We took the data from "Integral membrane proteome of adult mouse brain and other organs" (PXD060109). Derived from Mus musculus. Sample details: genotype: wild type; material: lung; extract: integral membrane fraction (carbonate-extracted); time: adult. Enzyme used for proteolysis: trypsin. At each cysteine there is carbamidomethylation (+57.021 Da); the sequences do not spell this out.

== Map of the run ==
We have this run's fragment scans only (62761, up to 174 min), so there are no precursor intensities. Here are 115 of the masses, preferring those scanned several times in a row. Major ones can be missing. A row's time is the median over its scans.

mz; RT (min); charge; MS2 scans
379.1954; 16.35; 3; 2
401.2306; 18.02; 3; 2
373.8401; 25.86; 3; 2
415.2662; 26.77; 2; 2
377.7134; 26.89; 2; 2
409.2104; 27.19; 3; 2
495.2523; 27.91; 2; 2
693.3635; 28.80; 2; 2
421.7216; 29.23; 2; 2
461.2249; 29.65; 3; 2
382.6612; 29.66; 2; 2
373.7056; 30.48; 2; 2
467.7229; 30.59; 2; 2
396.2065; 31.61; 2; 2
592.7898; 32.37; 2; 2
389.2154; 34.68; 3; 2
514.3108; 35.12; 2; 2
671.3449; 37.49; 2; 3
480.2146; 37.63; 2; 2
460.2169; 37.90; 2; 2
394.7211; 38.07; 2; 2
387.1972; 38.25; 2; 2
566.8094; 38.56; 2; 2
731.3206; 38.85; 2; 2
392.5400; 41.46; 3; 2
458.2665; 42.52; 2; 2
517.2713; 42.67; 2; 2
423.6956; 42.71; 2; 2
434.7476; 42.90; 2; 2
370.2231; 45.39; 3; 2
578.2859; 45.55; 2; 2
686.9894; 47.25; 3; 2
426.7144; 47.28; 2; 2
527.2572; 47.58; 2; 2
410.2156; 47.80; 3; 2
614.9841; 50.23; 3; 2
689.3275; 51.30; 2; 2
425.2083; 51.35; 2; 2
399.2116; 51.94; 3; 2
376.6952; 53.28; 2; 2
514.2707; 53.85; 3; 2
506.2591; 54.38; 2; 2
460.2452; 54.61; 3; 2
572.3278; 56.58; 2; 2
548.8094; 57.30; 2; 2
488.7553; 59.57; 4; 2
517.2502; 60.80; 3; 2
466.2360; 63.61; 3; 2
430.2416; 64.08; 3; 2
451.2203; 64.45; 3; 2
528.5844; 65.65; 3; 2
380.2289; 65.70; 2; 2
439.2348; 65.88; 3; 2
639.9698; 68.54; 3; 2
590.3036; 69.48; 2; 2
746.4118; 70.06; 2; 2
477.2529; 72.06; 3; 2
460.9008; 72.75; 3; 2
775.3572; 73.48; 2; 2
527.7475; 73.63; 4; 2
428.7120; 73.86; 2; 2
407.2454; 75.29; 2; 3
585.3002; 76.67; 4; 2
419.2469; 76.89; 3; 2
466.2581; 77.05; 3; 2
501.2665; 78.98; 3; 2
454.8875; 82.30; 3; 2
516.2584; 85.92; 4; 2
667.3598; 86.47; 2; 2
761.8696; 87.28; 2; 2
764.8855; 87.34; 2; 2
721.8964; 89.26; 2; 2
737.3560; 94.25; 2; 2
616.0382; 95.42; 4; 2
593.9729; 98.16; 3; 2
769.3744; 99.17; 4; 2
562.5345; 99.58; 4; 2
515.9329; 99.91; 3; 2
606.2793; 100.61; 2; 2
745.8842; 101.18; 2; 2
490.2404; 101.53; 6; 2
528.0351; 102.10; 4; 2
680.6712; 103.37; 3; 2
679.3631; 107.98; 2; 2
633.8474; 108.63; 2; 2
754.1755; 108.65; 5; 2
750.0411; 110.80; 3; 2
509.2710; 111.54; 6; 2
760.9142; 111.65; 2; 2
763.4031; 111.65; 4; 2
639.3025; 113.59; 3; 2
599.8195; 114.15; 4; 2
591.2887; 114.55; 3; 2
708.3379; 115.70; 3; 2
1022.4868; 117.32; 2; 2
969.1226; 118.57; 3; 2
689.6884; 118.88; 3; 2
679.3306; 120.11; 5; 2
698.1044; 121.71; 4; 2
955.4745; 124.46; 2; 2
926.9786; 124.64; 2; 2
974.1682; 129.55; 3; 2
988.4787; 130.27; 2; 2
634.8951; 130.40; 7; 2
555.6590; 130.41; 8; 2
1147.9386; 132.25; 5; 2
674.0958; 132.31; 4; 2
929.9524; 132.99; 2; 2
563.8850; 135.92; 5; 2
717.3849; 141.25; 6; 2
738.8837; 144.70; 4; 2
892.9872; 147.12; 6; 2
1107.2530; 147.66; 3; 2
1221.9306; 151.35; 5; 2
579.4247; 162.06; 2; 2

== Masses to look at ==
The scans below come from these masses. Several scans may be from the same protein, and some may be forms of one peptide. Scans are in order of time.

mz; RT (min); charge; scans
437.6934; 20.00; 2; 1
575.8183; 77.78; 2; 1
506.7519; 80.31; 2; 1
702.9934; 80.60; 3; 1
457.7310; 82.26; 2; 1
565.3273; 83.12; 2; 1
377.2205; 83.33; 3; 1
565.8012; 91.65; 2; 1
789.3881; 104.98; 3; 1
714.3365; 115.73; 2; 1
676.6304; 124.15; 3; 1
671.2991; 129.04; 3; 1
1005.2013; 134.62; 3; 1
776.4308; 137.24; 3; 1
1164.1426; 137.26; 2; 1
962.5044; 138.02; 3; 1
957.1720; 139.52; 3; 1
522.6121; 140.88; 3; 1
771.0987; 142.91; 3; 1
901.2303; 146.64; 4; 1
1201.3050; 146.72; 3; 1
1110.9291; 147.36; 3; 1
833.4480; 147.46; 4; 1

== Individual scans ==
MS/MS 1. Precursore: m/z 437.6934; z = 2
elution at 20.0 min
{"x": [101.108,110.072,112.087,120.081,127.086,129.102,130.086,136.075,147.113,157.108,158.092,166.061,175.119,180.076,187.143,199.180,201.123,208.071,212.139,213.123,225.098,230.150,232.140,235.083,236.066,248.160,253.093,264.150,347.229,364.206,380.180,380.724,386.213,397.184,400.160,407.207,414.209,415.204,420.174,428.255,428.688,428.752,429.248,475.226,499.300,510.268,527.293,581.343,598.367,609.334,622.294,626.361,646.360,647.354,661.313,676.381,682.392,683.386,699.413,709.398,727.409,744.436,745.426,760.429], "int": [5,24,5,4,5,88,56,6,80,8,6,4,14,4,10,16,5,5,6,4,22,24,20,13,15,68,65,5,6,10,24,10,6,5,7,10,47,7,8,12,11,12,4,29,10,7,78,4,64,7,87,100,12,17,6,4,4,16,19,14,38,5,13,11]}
Putative IDs:
1) DHFNEGR - 0.99
Matched peaks: 110.072 (Imm-H), 112.087 (Imm-R-NH3), 120.081 (Imm-F), 157.108 (y1-H2O+), 158.092 (y1-NH3+), 175.119 (y1+), 225.098 (a2+), 232.140 (y2+), 235.083 (b2-H2O+), 253.093 (b2+), 380.180 (y6++), 400.160 (b3+), 428.688 (precursor-H2O++), 475.226 (y4+), 622.294 (y5+)

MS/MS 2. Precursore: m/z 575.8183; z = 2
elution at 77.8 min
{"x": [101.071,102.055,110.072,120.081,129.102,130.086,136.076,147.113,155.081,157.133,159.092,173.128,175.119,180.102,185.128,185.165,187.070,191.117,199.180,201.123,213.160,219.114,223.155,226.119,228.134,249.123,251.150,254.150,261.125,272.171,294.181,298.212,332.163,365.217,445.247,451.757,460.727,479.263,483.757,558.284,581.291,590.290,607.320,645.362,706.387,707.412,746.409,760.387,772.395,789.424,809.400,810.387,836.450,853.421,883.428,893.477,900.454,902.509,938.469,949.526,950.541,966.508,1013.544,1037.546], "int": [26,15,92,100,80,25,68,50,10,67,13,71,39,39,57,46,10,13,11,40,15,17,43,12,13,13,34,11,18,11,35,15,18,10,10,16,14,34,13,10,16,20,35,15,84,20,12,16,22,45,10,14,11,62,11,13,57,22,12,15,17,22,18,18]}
Putative IDs:
1) LAIM[+15.9949]VQGQFK - 0.99
Matched peaks: 101.071 (Imm-Q), 120.081 (Imm-F), 129.102 (y1-H2O+), 130.086 (y1-NH3+), 147.113 (y1+), 157.133 (a2+), 185.128 (b2+), 294.181 (y2+), 298.212 (b3+), 332.163 (AIM[+15.9949] internal), 445.247 (b4+), 451.757 (y8-CH4SO++), 479.263 (y4+), 483.757 (y8++), 590.290 (y5-NH3+), 607.320 (y5+), 706.387 (y6+), 789.424 (y7-CH4SO+), 853.421 (y7+), 902.509 (y8-CH4SO+), 966.508 (y8+), 1037.546 (y9+)

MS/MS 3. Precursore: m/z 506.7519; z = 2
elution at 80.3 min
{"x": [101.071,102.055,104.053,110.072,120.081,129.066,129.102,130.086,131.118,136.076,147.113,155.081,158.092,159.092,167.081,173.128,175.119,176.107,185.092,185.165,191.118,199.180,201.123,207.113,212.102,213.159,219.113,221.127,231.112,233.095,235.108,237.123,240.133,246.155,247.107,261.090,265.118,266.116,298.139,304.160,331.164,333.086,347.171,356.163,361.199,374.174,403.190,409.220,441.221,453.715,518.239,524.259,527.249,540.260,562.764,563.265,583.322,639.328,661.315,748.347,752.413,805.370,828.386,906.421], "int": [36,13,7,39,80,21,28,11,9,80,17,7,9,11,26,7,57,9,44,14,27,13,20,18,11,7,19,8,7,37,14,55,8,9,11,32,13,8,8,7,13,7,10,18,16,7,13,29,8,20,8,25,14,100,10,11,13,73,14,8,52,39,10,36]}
Putative IDs:
1) EMLVMYAR - 0.99
Matched peaks: 102.055 (a1+), 104.053 (Imm-M), 136.076 (Imm-Y), 158.092 (y1-NH3+), 175.119 (y1+), 233.095 (a2+), 246.155 (y2+), 261.090 (b2+), 356.163 (b3-H2O+), 374.174 (b3+), 409.220 (y3+), 540.260 (y4+), 639.328 (y5+), 752.413 (y6+)
Probable second peptide in the scan: GATYAFTGSHYWR [z=3] - 129.066 (b2+), 361.199 (y2+), 524.259 (y3+), 661.315 (y4+), 748.347 (y5+), 805.370 (y6+), 906.421 (y7+)

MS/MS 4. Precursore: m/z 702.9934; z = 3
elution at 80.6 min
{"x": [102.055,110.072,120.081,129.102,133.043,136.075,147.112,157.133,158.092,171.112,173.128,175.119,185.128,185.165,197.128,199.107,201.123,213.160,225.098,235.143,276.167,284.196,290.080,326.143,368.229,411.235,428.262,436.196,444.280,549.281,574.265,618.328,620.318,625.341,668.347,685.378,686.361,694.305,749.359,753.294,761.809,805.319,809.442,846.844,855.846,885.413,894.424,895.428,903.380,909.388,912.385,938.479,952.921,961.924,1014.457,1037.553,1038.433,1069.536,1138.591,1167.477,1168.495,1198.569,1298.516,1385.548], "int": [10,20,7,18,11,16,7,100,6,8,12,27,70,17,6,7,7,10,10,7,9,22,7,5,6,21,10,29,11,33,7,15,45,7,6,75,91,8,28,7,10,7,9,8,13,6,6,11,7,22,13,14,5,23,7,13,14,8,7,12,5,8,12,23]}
Putative IDs:
1) AIVITSHSMEECEALCTR - 0.99
Matched peaks: 102.055 (Imm-E), 110.072 (Imm-H), 133.043 (Imm-C(cam)), 157.133 (a2+), 158.092 (y1-NH3+), 175.119 (y1+), 185.128 (b2+), 185.165 (IV-CO internal), 213.160 (IV internal), 225.098 (SH internal), 276.167 (y2+), 284.196 (b3+), 290.080 (EC internal), 326.143 (TSH internal), 436.196 (y3+), 549.281 (y4+), 620.318 (y5+), 749.359 (y6+), 753.294 (y12-NH3++), 761.809 (y12++), 805.319 (y13++), 846.844 (y14-H2O++), 855.846 (y14++), 903.380 (y15-H2O++), 909.388 (y7+), 912.385 (y15++), 952.921 (y16-H2O++), 961.924 (y16++), 1038.433 (y8+), 1069.536 (b10+), 1167.477 (y9+), 1198.569 (b11+), 1298.516 (y10+), 1385.548 (y11+)
Probable second peptide in the scan: GNPTVEVDLYTAK [z=2] - 147.112 (y1+), 809.442 (y7+), 938.479 (y8+), 1037.553 (y9+), 1138.591 (y10+)

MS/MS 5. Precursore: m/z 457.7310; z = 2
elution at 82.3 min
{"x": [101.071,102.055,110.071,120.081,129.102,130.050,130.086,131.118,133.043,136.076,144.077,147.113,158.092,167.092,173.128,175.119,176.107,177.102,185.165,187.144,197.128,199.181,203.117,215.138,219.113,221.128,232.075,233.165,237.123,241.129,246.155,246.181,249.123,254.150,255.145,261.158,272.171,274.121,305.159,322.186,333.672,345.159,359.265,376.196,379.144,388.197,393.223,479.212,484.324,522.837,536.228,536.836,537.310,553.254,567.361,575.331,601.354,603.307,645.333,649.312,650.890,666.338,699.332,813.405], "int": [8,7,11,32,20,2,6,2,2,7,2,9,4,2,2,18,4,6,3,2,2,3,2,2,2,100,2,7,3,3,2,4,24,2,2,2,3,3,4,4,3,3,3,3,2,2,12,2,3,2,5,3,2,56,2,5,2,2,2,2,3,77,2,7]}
Putative IDs:
1) TFICAFR - 0.99
Matched peaks: 120.081 (Imm-F), 133.043 (Imm-C(cam)), 158.092 (y1-NH3+), 175.119 (y1+), 219.113 (AF internal), 221.128 (a2+), 232.075 (CA internal), 233.165 (FI-CO internal), 249.123 (b2+), 261.158 (FI internal), 274.121 (IC internal), 305.159 (y2-NH3+), 322.186 (y2+), 333.672 (y5++), 345.159 (ICA internal), 376.196 (y3-NH3+), 379.144 (CAF internal), 393.223 (y3+), 536.228 (y4-NH3+), 553.254 (y4+), 649.312 (y5-NH3+), 666.338 (y5+), 813.405 (y6+)

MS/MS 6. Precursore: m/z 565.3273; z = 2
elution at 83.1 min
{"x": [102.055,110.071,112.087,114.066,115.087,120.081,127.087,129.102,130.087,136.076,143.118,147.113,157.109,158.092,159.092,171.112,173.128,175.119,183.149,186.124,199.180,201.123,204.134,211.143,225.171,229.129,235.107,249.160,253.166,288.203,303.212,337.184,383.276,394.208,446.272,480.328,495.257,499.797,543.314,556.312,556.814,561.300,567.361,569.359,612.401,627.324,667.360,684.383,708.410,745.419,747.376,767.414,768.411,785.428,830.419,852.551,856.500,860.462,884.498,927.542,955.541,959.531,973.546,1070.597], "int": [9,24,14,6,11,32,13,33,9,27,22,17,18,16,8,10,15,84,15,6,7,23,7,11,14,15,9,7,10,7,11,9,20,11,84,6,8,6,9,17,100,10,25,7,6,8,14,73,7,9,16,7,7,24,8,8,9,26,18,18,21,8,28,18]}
Putative IDs:
1) RLLWDTVAR - 0.99
Matched peaks: 112.087 (Imm-R-NH3), 143.118 (VA-CO internal), 157.109 (y1-H2O+), 158.092 (y1-NH3+), 159.092 (Imm-W), 171.112 (VA internal), 173.128 (TV-CO internal), 175.119 (y1+), 201.123 (TV internal), 229.129 (y2-NH3+), 253.166 (b2-NH3+), 383.276 (b3+), 446.272 (y4+), 556.814 (precursor-NH3++), 561.300 (y5+), 569.359 (b4+), 667.360 (b5-NH3+), 684.383 (b5+), 747.376 (y6+), 767.414 (b6-H2O+), 768.411 (b6-NH3+), 785.428 (b6+), 856.500 (a7+), 860.462 (y7+), 884.498 (b7+), 927.542 (a8+), 955.541 (b8+), 973.546 (y8+)

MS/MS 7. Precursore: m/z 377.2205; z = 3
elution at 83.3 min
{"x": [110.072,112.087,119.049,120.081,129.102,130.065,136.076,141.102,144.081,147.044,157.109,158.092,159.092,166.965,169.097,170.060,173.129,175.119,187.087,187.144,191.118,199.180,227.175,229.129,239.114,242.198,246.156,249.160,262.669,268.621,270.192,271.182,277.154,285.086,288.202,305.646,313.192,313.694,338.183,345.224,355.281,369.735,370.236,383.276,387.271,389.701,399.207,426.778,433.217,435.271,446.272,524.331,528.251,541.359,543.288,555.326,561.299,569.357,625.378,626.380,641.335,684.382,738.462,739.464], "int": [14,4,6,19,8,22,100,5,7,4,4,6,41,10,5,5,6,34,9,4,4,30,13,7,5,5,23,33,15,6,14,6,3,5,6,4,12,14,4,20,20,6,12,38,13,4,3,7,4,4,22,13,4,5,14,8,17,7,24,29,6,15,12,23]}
The same neutral mass as scan 6, in a different charge state and at about the same time. Shared peaks include scan 6's b3+, b4+, b5+, y1+, y4+ and y5+.
Putative IDs:
1) RLLWDTVAR - 0.99
Matched peaks: 112.087 (Imm-R-NH3), 157.109 (y1-H2O+), 158.092 (y1-NH3+), 159.092 (Imm-W), 175.119 (y1+), 229.129 (y2-NH3+), 242.198 (a2+), 246.156 (y2+), 270.192 (b2+), 345.224 (y3+), 355.281 (a3+), 383.276 (b3+), 446.272 (y4+), 541.359 (a4+), 543.288 (y5-H2O+), 561.299 (y5+), 569.357 (b4+), 684.382 (b5+)
Probable second peptide in the scan: YIILTHVIR [z=3] - 277.154 (b2+), 288.202 (y2+), 387.271 (y3+), 524.331 (y4+), 625.378 (y5+), 738.462 (y6+)

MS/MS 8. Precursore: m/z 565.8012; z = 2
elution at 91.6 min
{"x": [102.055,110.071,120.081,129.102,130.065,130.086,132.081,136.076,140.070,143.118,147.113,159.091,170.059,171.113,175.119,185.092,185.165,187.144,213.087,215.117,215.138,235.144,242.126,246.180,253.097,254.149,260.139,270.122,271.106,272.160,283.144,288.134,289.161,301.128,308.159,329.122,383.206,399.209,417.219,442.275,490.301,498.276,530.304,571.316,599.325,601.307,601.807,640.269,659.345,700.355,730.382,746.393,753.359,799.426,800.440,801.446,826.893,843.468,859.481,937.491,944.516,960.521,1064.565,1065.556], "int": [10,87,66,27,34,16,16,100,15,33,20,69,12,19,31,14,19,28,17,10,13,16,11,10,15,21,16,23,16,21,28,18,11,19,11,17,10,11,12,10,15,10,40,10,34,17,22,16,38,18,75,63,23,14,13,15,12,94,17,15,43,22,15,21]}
Putative IDs:
1) WTLAELQNR - 0.99
Matched peaks: 102.055 (Imm-E), 159.091 (Imm-W), 175.119 (y1+), 260.139 (a2+), 270.122 (b2-H2O+), 288.134 (b2+), 289.161 (y2+), 383.206 (b3-H2O+), 399.209 (y3-H2O+), 417.219 (y3+), 530.304 (y4+), 659.345 (y5+), 730.382 (y6+), 843.468 (y7+), 944.516 (y8+)

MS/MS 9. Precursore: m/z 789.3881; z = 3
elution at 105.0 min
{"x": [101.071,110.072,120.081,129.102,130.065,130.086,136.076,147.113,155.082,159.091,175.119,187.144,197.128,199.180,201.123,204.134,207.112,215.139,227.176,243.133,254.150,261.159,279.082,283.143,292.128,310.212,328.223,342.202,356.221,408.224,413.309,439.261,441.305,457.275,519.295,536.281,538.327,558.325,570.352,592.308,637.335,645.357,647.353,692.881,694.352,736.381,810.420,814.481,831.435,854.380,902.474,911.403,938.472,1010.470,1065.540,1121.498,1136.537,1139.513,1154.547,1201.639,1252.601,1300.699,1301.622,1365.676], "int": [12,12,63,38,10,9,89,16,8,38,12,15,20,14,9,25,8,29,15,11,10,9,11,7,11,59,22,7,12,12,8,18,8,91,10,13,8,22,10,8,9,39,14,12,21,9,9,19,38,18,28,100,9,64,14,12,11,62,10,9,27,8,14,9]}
Putative IDs:
1) KYNIQYQESFYAWSTPGVGK - 0.99
Matched peaks: 101.071 (Imm-Q), 120.081 (Imm-F), 129.102 (y1-H2O+), 130.086 (y1-NH3+), 136.076 (Imm-Y), 147.113 (y1+), 159.091 (Imm-W), 204.134 (y2+), 254.150 (PGV internal), 457.275 (y5+), 519.295 (b4+), 558.325 (y6+), 645.357 (y7+), 647.353 (b5+), 810.420 (b6+), 831.435 (y8+), 902.474 (y9+), 938.472 (b7+), 1065.540 (y10+), 1136.537 (b9-H2O+), 1154.547 (b9+), 1301.622 (b10+)

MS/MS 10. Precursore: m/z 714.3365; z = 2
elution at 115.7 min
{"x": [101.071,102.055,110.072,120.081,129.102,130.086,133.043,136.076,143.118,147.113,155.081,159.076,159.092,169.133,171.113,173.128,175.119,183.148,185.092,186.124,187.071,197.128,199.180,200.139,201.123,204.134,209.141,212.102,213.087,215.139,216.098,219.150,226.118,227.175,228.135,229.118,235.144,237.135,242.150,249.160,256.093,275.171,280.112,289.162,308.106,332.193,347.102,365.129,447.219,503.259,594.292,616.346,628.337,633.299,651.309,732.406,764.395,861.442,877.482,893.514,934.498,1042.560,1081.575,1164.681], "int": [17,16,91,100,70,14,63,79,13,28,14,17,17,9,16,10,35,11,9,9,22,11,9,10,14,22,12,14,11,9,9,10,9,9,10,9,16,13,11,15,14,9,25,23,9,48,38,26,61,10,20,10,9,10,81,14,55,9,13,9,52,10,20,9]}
Putative IDs:
1) GECFGLLGFN[+0.9840]GAGK - 0.99
Matched peaks: 102.055 (Imm-E), 120.081 (Imm-F), 129.102 (y1-H2O+), 130.086 (y1-NH3+), 133.043 (Imm-C(cam)), 143.118 (GL-CO internal), 147.113 (y1+), 159.076 (a2+), 171.113 (GL internal), 186.124 (y2-H2O+), 187.071 (b2+), 199.180 (LL-CO internal), 204.134 (y2+), 227.175 (LL internal), 275.171 (y3+), 280.112 (CF-CO internal), 308.106 (CF internal), 332.193 (y4+), 347.102 (b3+), 365.129 (CFG internal), 447.219 (y5+), 594.292 (y6+), 651.309 (y7+), 764.395 (y8+), 877.482 (y9+), 934.498 (y10+), 1081.575 (y11+)

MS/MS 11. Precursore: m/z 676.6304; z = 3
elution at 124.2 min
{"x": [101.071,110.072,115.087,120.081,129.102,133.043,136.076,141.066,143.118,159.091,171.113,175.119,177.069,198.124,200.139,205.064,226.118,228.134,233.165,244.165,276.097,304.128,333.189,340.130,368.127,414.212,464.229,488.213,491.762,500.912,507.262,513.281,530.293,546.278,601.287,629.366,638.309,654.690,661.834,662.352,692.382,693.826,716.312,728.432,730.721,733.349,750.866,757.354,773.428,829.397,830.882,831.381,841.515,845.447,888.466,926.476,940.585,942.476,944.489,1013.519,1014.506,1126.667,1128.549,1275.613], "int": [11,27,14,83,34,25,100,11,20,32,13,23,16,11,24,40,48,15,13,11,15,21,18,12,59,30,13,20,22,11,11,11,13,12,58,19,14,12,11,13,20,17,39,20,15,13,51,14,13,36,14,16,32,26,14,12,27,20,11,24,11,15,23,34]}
Putative IDs:
1) M[+15.9949]GYCPQFDALLDHMTGR - 0.99
Matched peaks: 101.071 (Imm-Q), 110.072 (Imm-H), 120.081 (Imm-F), 133.043 (Imm-C(cam)), 136.076 (Imm-Y), 141.066 (b2-CH4SO+), 175.119 (y1+), 177.069 (a2+), 198.124 (PQ-CO internal), 205.064 (b2+), 226.118 (PQ internal), 304.128 (b3-CH4SO+), 333.189 (y3+), 340.130 (a3+), 368.127 (b3+), 464.229 (y4+), 488.213 (PQFD internal), 507.262 (y9++), 601.287 (y5+), 638.309 (y11++), 693.826 (y12-NH3++), 716.312 (y6+), 750.866 (y13++), 829.397 (y7+), 830.882 (y14++), 831.381 (y14++ isotope), 942.476 (y8+), 1013.519 (y9+), 1128.549 (y10+), 1275.613 (y11+)
Probable second peptide in the scan: NLWVLVVGQTPK [z=2] - 228.134 (b2+), 244.165 (y2+), 414.212 (b3+), 513.281 (b4+), 530.293 (y5+), 629.366 (y6+), 728.432 (y7+), 841.515 (y8+), 940.585 (y9+), 1126.667 (y10+)

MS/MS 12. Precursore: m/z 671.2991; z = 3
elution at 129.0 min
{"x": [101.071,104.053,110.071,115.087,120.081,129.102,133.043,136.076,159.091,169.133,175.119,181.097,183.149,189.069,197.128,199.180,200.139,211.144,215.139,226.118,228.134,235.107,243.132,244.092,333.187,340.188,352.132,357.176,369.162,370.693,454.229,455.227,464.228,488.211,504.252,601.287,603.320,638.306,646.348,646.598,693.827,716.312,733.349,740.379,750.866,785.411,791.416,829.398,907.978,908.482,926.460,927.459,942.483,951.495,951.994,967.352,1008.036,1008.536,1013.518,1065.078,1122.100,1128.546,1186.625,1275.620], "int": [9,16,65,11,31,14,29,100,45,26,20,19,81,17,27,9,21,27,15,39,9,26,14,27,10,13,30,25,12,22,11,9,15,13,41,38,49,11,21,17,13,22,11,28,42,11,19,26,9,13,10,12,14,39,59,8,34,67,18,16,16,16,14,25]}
Compared with scan 11, the neutral mass is about 15.99 Da lighter. Recurring here: that scan's y6+, y7+, y8+, y9+, y10+, y11+, y11++ and y13++. Moved by the same mass: scan 11's b2+ to 189.069, b3+ to 352.132.
Putative IDs:
1) MGYCPQFDALLDHMTGR - 0.99
Matched peaks: 101.071 (Imm-Q), 104.053 (Imm-M), 110.071 (Imm-H), 120.081 (Imm-F), 133.043 (Imm-C(cam)), 136.076 (Imm-Y), 175.119 (y1+), 189.069 (b2+), 333.187 (y3+), 352.132 (b3+), 464.228 (y4+), 488.211 (PQFD internal), 601.287 (y5+), 638.306 (y11++), 693.827 (y12-NH3++), 716.312 (y6+), 750.866 (y13++), 829.398 (y7+), 942.483 (y8+), 1013.518 (y9+), 1128.546 (y10+), 1275.620 (y11+)
Probable second peptide in the scan: VPIENIISSYRPGTLLWHVSNQR [z=4] - 197.128 (b2+), 504.252 (y4+), 603.320 (y5+), 740.379 (y6+), 926.460 (y7+)

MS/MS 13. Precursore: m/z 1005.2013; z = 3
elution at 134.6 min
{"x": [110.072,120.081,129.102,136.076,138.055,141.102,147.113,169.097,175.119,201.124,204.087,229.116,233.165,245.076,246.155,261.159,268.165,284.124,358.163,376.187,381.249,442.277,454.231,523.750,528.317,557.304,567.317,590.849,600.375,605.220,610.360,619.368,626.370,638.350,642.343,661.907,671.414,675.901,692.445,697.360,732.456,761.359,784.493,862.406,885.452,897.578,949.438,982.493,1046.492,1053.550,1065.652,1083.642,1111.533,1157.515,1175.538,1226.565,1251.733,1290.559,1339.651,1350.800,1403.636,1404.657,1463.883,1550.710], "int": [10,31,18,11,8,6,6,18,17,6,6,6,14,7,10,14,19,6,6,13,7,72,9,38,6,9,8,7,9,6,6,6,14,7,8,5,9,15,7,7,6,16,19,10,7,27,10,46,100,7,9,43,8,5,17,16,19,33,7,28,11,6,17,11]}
Putative IDs:
1) KLSTGIALIGEPAVIFLDEPSTGM[+15.9949]DPVAR - 0.99
Matched peaks: 120.081 (Imm-F), 141.102 (PA-CO internal), 169.097 (PA internal), 175.119 (y1+), 201.124 (LS internal), 229.116 (LD internal), 233.165 (IF-CO internal), 245.076 (DE internal), 246.155 (y2+), 261.159 (IF internal), 268.165 (PAV internal), 284.124 (GEP internal), 358.163 (LDE internal), 376.187 (FLD internal), 381.249 (PAVI internal), 442.277 (y4+), 523.750 (y10++), 528.317 (PAVIF internal), 557.304 (y5+), 590.849 (b12++), 600.375 (b6+), 605.220 (PSTGM[+15.9949]D internal), 626.370 (b13++), 671.414 (b7+), 675.901 (b14++), 697.360 (y7-CH4SO+), 761.359 (y7+), 784.493 (b8+), 862.406 (y8+), 897.578 (b9+), 949.438 (y9+), 982.493 (y10-CH4SO+), 1046.492 (y10+), 1083.642 (b11+), 1111.533 (y11-CH4SO+), 1157.515 (y11-H2O+), 1175.538 (y11+), 1226.565 (y12-CH4SO+), 1251.733 (b13+), 1290.559 (y12+), 1339.651 (y13-CH4SO+), 1350.800 (b14+), 1403.636 (y13+), 1463.883 (b15+), 1550.710 (y14+)

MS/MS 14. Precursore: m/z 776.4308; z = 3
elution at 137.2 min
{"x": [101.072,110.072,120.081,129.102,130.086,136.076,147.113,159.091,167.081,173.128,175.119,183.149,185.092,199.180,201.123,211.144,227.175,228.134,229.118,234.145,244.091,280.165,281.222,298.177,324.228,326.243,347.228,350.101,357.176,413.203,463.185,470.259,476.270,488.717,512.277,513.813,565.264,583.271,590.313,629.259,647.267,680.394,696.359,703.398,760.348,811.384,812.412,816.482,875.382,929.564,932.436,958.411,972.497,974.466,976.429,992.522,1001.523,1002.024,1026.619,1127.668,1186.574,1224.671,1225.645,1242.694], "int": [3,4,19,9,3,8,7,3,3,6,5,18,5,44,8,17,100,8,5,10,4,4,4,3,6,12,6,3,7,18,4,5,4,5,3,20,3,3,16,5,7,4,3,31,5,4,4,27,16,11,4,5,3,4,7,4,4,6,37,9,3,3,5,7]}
Putative IDs:
1) ILVPSLDSM[+15.9949]LDTPLIINELSK - 0.99
Matched peaks: 129.102 (y1-H2O+), 130.086 (y1-NH3+), 147.113 (y1+), 167.081 (PS-H2O internal), 173.128 (SL-CO internal), 183.149 (PL-CO internal), 185.092 (PS internal), 199.180 (a2+), 201.123 (SL internal), 211.144 (PL internal), 227.175 (b2+), 228.134 (IN internal), 229.118 (LD internal), 234.145 (y2+), 244.091 (NE internal), 280.165 (PSL-H2O internal), 298.177 (PSL internal), 324.228 (PLI internal), 326.243 (b3+), 347.228 (y3+), 350.101 (DSM[+15.9949] internal), 357.176 (INE internal), 413.203 (PSLD internal), 463.185 (LDSM[+15.9949] internal), 470.259 (IINE internal), 476.270 (y4+), 513.813 (y9++), 590.313 (y5+), 647.267 (PSLDSM[+15.9949] internal), 680.394 (PLIINE internal), 703.398 (y6+), 816.482 (y7+), 929.564 (y8+), 972.497 (b9+), 992.522 (y18-H2O++), 1001.523 (y18++), 1002.024 (y18++ isotope), 1026.619 (y9+), 1127.668 (y10+), 1224.671 (y11-H2O+), 1242.694 (y11+)

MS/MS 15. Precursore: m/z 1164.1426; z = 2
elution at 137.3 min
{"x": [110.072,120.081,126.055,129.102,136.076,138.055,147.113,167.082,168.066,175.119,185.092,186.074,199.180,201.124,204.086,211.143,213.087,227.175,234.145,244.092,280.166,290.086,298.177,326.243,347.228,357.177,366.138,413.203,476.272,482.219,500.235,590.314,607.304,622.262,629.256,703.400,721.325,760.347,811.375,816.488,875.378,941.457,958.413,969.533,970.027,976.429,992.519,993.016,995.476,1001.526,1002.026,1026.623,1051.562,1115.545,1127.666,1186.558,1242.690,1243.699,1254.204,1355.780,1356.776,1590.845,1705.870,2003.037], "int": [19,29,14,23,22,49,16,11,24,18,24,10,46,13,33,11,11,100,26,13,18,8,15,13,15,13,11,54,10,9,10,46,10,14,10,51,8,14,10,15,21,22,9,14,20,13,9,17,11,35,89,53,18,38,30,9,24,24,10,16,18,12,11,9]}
Same neutral mass as scan 14, in a different charge state and at about the same time. The peaks in common include that scan's y4+, y5+, y6+, y7+, y9+, y10+, y11+ and y18++.
Putative IDs:
1) ILVPSLDSM[+15.9949]LDTPLIINELSK - 0.99
Matched peaks: 129.102 (y1-H2O+), 147.113 (y1+), 199.180 (a2+), 227.175 (b2+), 234.145 (y2+), 280.166 (PSL-H2O internal), 298.177 (PSL internal), 326.243 (b3+), 347.228 (y3+), 357.177 (INE internal), 413.203 (PSLD internal), 476.272 (y4+), 500.235 (PSLDS internal), 590.314 (y5+), 703.400 (y6+), 816.488 (y7+), 992.519 (y18-H2O++), 993.016 (y18-NH3++), 1001.526 (y18++), 1026.623 (y9+), 1127.666 (y10+), 1242.690 (y11+), 1243.699 (y11+ isotope), 1355.780 (y12+), 1356.776 (y12+ isotope)

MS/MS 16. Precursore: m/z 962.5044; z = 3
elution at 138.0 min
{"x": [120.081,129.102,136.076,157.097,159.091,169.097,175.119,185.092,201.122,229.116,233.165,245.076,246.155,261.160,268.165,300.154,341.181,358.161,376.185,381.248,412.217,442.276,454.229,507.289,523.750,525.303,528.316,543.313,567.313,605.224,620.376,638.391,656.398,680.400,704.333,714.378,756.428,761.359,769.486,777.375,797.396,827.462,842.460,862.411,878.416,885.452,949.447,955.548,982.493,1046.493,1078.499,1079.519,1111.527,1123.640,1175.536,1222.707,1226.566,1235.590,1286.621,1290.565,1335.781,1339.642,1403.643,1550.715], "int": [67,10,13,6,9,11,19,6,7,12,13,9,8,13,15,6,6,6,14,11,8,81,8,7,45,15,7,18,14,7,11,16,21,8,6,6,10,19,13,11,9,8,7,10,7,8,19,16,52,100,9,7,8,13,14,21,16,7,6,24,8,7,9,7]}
Against scan 13, this peptide measures about 128.09 Da lighter. Recurring here: scan 13's y8+, y9+, y10+, y10++, y11+, y12+, y13+ and y14+. Moved by the same mass: that scan's b7+ to 543.313 (b6+ here), b8+ to 656.398 (b7+ here), b9+ to 769.486 (b8+ here), b11+ to 955.548 (b10+ here), b13+ to 1123.640 (b12+ here).
Putative IDs:
1) LSTGIALIGEPAVIFLDEPSTGM[+15.9949]DPVAR - 0.99
Matched peaks: 120.081 (Imm-F), 157.097 (PS-CO internal), 169.097 (PA internal), 175.119 (y1+), 185.092 (PS internal), 201.122 (b2+), 233.165 (IF-CO internal), 245.076 (DE internal), 246.155 (y2+), 261.160 (IF internal), 268.165 (PAV internal), 300.154 (IGE internal), 341.181 (b4-H2O+), 358.161 (LDE internal), 376.185 (FLD internal), 381.248 (PAVI internal), 442.276 (y4+), 523.750 (y10++), 525.303 (b6-H2O+), 528.316 (PAVIF internal), 543.313 (b6+), 605.224 (PSTGM[+15.9949]D internal), 638.391 (b7-H2O+), 656.398 (b7+), 704.333 (y6+), 761.359 (y7+), 769.486 (b8+), 862.411 (y8+), 949.447 (y9+), 955.548 (b10+), 982.493 (y10-CH4SO+), 1046.493 (y10+), 1123.640 (b12+), 1175.536 (y11+), 1222.707 (b13+), 1226.566 (y12-CH4SO+), 1290.565 (y12+), 1335.781 (b14+), 1339.642 (y13-CH4SO+), 1403.643 (y13+), 1550.715 (y14+)

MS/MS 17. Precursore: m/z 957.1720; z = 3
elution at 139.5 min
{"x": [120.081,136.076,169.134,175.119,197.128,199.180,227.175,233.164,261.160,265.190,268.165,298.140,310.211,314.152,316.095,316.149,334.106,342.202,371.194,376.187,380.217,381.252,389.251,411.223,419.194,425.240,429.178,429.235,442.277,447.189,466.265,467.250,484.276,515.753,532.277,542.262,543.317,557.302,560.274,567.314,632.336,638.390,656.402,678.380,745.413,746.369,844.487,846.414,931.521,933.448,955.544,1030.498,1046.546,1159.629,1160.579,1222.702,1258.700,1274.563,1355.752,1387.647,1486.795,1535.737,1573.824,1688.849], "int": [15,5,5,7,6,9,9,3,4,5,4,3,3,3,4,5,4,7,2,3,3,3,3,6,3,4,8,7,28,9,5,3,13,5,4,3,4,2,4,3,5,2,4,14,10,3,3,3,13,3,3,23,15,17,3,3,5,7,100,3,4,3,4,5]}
Compared with scan 16, this peptide measures about 16.00 Da lighter. Recurring here: that scan's b6+, b7+, b10+, b13+, y1+ and y4+. Shifted by that mass, divided by the ion's charge: scan 16's y8+ to 846.414, y9+ to 933.448, y10+ to 1030.498, y10++ to 515.753, y12+ to 1274.563.
Putative IDs:
1) LSTGIALIGEPAVIFLDEPSTGMDPVAR - 0.90
Matched peaks: 120.081 (Imm-F), 175.119 (y1+), 268.165 (PAV internal), 298.140 (EPA internal), 376.187 (FLD internal), 381.252 (PAVI internal), 442.277 (y4+), 515.753 (y10++), 543.317 (b6+), 557.302 (y5+), 638.390 (b7-H2O+), 656.402 (b7+), 846.414 (y8+), 933.448 (y9+), 955.544 (b10+), 1030.498 (y10+), 1222.702 (b13+), 1274.563 (y12+), 1387.647 (y13+)
Probable second peptide in the scan: ILDSMPVLDSVLNETLR [z=2] - 227.175 (b2+), 342.202 (b3+), 389.251 (y3+), 429.235 (b4+), 560.274 (b5+), 632.336 (y5+), 844.487 (y7+), 931.521 (y8+), 1046.546 (y9+), 1159.629 (y10+), 1258.700 (y11+), 1355.752 (y12+), 1486.795 (y13+), 1573.824 (y14+), 1688.849 (y15+)

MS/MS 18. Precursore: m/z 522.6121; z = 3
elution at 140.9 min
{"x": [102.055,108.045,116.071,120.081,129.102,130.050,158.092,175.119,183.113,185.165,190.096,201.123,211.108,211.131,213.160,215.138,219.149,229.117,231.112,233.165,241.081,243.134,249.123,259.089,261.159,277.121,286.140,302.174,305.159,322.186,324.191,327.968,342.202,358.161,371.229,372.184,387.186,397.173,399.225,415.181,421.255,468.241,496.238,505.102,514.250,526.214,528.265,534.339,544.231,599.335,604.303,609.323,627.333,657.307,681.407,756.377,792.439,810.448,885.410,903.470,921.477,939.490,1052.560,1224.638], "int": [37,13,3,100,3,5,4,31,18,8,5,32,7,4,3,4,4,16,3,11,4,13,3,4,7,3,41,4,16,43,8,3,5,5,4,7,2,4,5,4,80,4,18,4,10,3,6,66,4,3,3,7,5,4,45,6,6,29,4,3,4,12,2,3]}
Putative IDs:
1) EVLGDLEEFLVFR - 0.99
Matched peaks: 102.055 (a1+), 120.081 (Imm-F), 158.092 (y1-NH3+), 175.119 (y1+), 185.165 (VL-CO internal), 201.123 (a2+), 211.108 (b2-H2O+), 211.131 (y3++), 213.160 (VL internal), 215.138 (LE-CO internal), 229.117 (b2+), 233.165 (FL-CO internal), 243.134 (LE internal), 261.159 (FL internal), 286.140 (LGD internal), 305.159 (y2-NH3+), 322.186 (y2+), 324.191 (b3-H2O+), 342.202 (b3+), 358.161 (DLE internal), 371.229 (a4+), 399.225 (b4+), 415.181 (GDLE internal), 421.255 (y3+), 496.238 (b5-H2O+), 514.250 (b5+), 534.339 (y4+), 599.335 (a6+), 604.303 (y10-NH3++), 609.323 (b6-H2O+), 627.333 (b6+), 681.407 (y5+), 756.377 (b7+), 792.439 (y6-H2O+), 810.448 (y6+), 885.410 (b8+), 921.477 (y7-H2O+), 939.490 (y7+)

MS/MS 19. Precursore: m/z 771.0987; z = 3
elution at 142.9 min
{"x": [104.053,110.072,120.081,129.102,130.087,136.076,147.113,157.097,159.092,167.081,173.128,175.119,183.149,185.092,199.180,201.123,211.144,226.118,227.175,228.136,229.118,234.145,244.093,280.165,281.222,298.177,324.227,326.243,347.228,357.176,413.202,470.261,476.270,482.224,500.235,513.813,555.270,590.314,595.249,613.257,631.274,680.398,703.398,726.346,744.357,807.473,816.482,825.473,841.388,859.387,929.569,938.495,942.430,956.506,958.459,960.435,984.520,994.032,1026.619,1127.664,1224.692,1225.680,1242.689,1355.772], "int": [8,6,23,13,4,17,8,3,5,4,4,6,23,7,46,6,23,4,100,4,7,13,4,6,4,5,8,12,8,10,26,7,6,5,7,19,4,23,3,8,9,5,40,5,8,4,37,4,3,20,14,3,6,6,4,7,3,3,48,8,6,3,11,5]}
Relative to scan 14, this peptide measures about 16.00 Da lighter. Shared peaks include scan 14's y5+, y6+, y7+, y8+, y9+, y9++, y10+ and y11+. Shifted by that mass: scan 14's b9+ to 956.506.
Putative IDs:
1) ILVPSLDSMLDTPLIINELSK - 0.99
Matched peaks: 104.053 (Imm-M), 129.102 (y1-H2O+), 130.087 (y1-NH3+), 147.113 (y1+), 157.097 (PS-CO internal), 167.081 (PS-H2O internal), 173.128 (SL-CO internal), 183.149 (PL-CO internal), 185.092 (PS internal), 199.180 (a2+), 201.123 (SL internal), 211.144 (PL internal), 227.175 (b2+), 228.136 (IN internal), 229.118 (LD internal), 234.145 (y2+), 244.093 (NE internal), 280.165 (PSL-H2O internal), 298.177 (PSL internal), 324.227 (PLI internal), 326.243 (b3+), 347.228 (y3+), 357.176 (INE internal), 413.202 (PSLD internal), 470.261 (IINE internal), 476.270 (y4+), 500.235 (PSLDS internal), 513.813 (y9++), 590.314 (y5+), 631.274 (PSLDSM internal), 680.398 (PLIINE internal), 703.398 (y6+), 816.482 (y7+), 825.473 (b8+), 929.569 (y8+), 938.495 (b9-H2O+), 956.506 (b9+), 984.520 (y18-H2O++), 1026.619 (y9+), 1127.664 (y10+), 1224.692 (y11-H2O+), 1242.689 (y11+), 1355.772 (y12+)

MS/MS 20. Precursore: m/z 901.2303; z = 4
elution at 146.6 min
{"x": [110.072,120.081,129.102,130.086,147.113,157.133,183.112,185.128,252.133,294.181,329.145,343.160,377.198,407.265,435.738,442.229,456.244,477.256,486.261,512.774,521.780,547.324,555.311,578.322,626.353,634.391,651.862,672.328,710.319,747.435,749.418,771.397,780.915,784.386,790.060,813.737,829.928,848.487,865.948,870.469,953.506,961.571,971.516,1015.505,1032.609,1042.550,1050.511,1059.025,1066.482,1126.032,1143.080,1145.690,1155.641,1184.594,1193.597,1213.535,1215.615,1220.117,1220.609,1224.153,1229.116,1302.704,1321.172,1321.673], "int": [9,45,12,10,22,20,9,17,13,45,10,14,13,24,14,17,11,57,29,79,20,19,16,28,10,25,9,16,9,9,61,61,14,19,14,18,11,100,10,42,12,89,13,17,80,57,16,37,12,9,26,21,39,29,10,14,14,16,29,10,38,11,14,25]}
Putative IDs:
1) DRGELTVVTALFNNQAYHSPATALAIVDNLLFK - 0.99
Matched peaks: 110.072 (Imm-H), 120.081 (Imm-F), 129.102 (y1-H2O+), 130.086 (y1-NH3+), 147.113 (y1+), 157.133 (AL-CO internal), 185.128 (AL internal), 294.181 (y2+), 329.145 (VDN internal), 343.160 (DNL internal), 377.198 (b7-H2O++), 407.265 (y3+), 435.738 (b8++), 442.229 (IVDN internal), 456.244 (DNLL internal), 477.256 (b9-H2O++), 486.261 (b9++), 512.774 (b10-H2O++), 521.780 (b10++), 578.322 (b11++), 634.391 (y5+), 651.862 (b12++), 672.328 (b6+), 749.418 (y6+), 771.397 (b7+), 829.928 (b15++), 848.487 (y7+), 870.469 (b8+), 953.506 (b9-H2O+), 961.571 (y8+), 971.516 (b9+), 1015.505 (b18++), 1032.609 (y9+), 1042.550 (b10+), 1050.511 (b19-NH3++), 1059.025 (b19++), 1145.690 (y10+), 1155.641 (b11+), 1184.594 (b22-H2O++), 1193.597 (b22++), 1215.615 (y22-NH3++), 1220.117 (b23-H2O++), 1220.609 (b23-NH3++), 1229.116 (b23++), 1302.704 (b12+), 1321.172 (b25++), 1321.673 (b25++ isotope)

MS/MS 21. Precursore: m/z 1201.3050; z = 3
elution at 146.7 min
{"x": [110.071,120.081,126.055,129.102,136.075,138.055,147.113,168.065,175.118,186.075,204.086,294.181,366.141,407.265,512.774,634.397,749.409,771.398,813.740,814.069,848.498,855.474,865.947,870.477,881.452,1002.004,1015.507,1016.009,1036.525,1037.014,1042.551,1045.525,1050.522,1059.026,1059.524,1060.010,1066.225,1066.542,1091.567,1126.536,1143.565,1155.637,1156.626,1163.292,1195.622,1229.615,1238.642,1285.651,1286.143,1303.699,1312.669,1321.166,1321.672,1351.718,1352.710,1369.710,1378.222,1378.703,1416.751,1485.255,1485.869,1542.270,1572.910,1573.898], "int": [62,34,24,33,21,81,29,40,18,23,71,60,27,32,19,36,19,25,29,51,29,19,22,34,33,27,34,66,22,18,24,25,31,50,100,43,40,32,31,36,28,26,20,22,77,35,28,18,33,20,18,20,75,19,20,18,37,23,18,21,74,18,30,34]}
The same neutral mass as scan 20, in a different charge state and at about the same time. Shared peaks include scan 20's b19++, b25++, y1+, y2+, y3+, y5+, y6+ and y7+.
Putative IDs:
1) DRGELTVVTALFNNQAYHSPATALAIVDNLLFK - 0.99
Matched peaks: 110.071 (Imm-H), 120.081 (Imm-F), 129.102 (y1-H2O+), 136.075 (Imm-Y), 147.113 (y1+), 294.181 (y2+), 407.265 (y3+), 512.774 (b10-H2O++), 634.397 (y5+), 749.409 (y6+), 771.398 (b7+), 848.498 (y7+), 855.474 (y16++), 870.477 (b8+), 1015.507 (b18++), 1016.009 (b18++ isotope), 1042.551 (b10+), 1050.522 (b19-NH3++), 1059.026 (b19++), 1059.524 (b19++ isotope), 1155.637 (b11+), 1195.622 (precursor-NH3+++), 1285.651 (b24++), 1286.143 (b24++ isotope), 1312.669 (b25-NH3++), 1321.166 (b25++), 1416.751 (b13+), 1485.869 (y14+), 1572.910 (y15+)

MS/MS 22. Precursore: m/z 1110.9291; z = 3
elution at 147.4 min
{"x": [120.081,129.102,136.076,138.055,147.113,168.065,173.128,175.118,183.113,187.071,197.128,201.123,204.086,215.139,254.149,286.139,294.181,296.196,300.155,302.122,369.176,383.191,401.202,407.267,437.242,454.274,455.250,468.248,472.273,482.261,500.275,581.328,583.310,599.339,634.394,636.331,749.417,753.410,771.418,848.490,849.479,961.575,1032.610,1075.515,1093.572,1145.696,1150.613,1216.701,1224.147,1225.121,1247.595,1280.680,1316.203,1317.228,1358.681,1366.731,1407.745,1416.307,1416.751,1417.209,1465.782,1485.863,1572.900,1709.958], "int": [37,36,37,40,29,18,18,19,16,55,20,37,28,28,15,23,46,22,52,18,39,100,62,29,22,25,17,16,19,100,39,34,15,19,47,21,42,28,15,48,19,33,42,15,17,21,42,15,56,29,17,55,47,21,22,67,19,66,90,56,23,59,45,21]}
Against scan 20, this peptide measures about 271.13 Da lighter. The peaks in common include that scan's y2+, y3+, y5+, y6+, y7+, y8+, y9+ and y10+. Moved by the same mass: that scan's b6+ to 401.202 (b4+ here), b7+ to 500.275 (b5+ here), b8+ to 599.339 (b6+ here), b10+ to 771.418 (b8+ here).
Putative IDs:
1) GELTVVTALFNNQAYHSPATALAIVDNLLFK - 0.99
Matched peaks: 120.081 (Imm-F), 129.102 (y1-H2O+), 136.076 (Imm-Y), 147.113 (y1+), 173.128 (TV-CO internal), 183.113 (TV-H2O internal), 187.071 (b2+), 197.128 (LT-H2O internal), 201.123 (TV internal), 215.139 (LT internal), 294.181 (y2+), 300.155 (b3+), 383.191 (b4-H2O+), 401.202 (b4+), 407.267 (y3+), 472.273 (a5+), 482.261 (b5-H2O+), 500.275 (b5+), 581.328 (b6-H2O+), 599.339 (b6+), 634.394 (y5+), 749.417 (y6+), 753.410 (b8-H2O+), 771.418 (b8+), 848.490 (y7+), 961.575 (y8+), 1032.610 (y9+), 1093.572 (y20++), 1145.696 (y10+), 1150.613 (y21++), 1224.147 (y22++), 1280.680 (y23++), 1316.203 (y24++), 1366.731 (y25++), 1407.745 (y26-NH3++), 1465.782 (y27++), 1485.863 (y14+), 1572.900 (y15+), 1709.958 (y16+)

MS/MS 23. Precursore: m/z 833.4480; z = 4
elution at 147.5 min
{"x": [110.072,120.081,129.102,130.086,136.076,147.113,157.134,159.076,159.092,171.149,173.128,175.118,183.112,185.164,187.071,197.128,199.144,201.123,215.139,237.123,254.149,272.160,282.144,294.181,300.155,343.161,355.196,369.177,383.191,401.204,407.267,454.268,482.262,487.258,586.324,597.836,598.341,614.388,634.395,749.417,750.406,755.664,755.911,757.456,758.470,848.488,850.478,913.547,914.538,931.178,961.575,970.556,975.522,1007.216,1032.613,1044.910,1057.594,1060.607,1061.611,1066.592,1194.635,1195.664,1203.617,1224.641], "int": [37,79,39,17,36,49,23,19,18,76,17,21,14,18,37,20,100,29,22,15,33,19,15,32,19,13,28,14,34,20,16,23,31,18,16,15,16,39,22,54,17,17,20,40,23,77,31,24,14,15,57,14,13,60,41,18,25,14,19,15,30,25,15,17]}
The same neutral mass as scan 22, in a different charge state and at about the same time. The peaks in common include that scan's y1+, y2+, y3+, y5+, y6+, y7+, y8+ and y9+.
Putative IDs:
1) GELTVVTALFNNQAYHSPATALAIVDNLLFK - 0.90
Matched peaks: 110.072 (Imm-H), 120.081 (Imm-F), 129.102 (y1-H2O+), 130.086 (y1-NH3+), 136.076 (Imm-Y), 147.113 (y1+), 159.076 (a2+), 187.071 (b2+), 272.160 (a3+), 282.144 (b3-H2O+), 294.181 (y2+), 300.155 (b3+), 343.161 (DNL internal), 383.191 (b4-H2O+), 401.204 (b4+), 407.267 (y3+), 454.268 (PATAL internal), 482.262 (b5-H2O+), 634.395 (y5+), 749.417 (y6+), 848.488 (y7+), 961.575 (y8+), 1032.613 (y9+)

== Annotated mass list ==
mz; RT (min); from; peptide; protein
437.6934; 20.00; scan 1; DHFNEGR; Abca3
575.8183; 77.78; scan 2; LAIM[+15.9949]VQGQFK; Abca3 (or a close relative)
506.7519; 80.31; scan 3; EMLVMYAR; Abca3 (or a close relative)
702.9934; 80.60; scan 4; AIVITSHSMEECEALCTR; Abca3
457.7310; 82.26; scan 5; TFICAFR; Abca3
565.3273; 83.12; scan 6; RLLWDTVAR; Abca3
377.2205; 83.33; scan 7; RLLWDTVAR; Abca3
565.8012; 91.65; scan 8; WTLAELQNR; Abca3
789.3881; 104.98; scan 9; KYNIQYQESFYAWSTPGVGK; Abca3
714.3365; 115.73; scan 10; GECFGLLGFN[+0.9840]GAGK; Abca3
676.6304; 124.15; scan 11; M[+15.9949]GYCPQFDALLDHMTGR; Abca3
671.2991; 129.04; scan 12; MGYCPQFDALLDHMTGR; Abca3
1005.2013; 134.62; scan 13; KLSTGIALIGEPAVIFLDEPSTGM[+15.9949]DPVAR; Abca3
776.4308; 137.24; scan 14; ILVPSLDSM[+15.9949]LDTPLIINELSK; Abca3
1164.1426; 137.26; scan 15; ILVPSLDSM[+15.9949]LDTPLIINELSK; Abca3
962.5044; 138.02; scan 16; LSTGIALIGEPAVIFLDEPSTGM[+15.9949]DPVAR; Abca3
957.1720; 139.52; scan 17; LSTGIALIGEPAVIFLDEPSTGMDPVAR; Abca3
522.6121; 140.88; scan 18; EVLGDLEEFLVFR; Abca3
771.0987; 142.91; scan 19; ILVPSLDSMLDTPLIINELSK; Abca3
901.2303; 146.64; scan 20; DRGELTVVTALFNNQAYHSPATALAIVDNLLFK; Abca3
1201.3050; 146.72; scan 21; DRGELTVVTALFNNQAYHSPATALAIVDNLLFK; Abca3
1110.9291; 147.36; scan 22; GELTVVTALFNNQAYHSPATALAIVDNLLFK; Abca3
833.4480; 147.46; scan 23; GELTVVTALFNNQAYHSPATALAIVDNLLFK; Abca3

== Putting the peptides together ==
- Scans 1, 2, 3, 4, 5, 6, 7, 8, 9, 10, 11, 12, 13, 14, 15, 16, 17, 18, 19, 20, 21, 22 and 23: 16 peptides of Phospholipid-transporting ATPase ABCA3 (Abca3, Q8R420). These scans cover residues 999-1011, 1031-1063, 1089-1095, 1286-1305, 1334-1340, 1343-1351, 1368-1388, 1409-1422, 1458-1482, 1522-1559 and 1566-1593 of its 1704 residues. 2 of the peptides could also come from a close relative.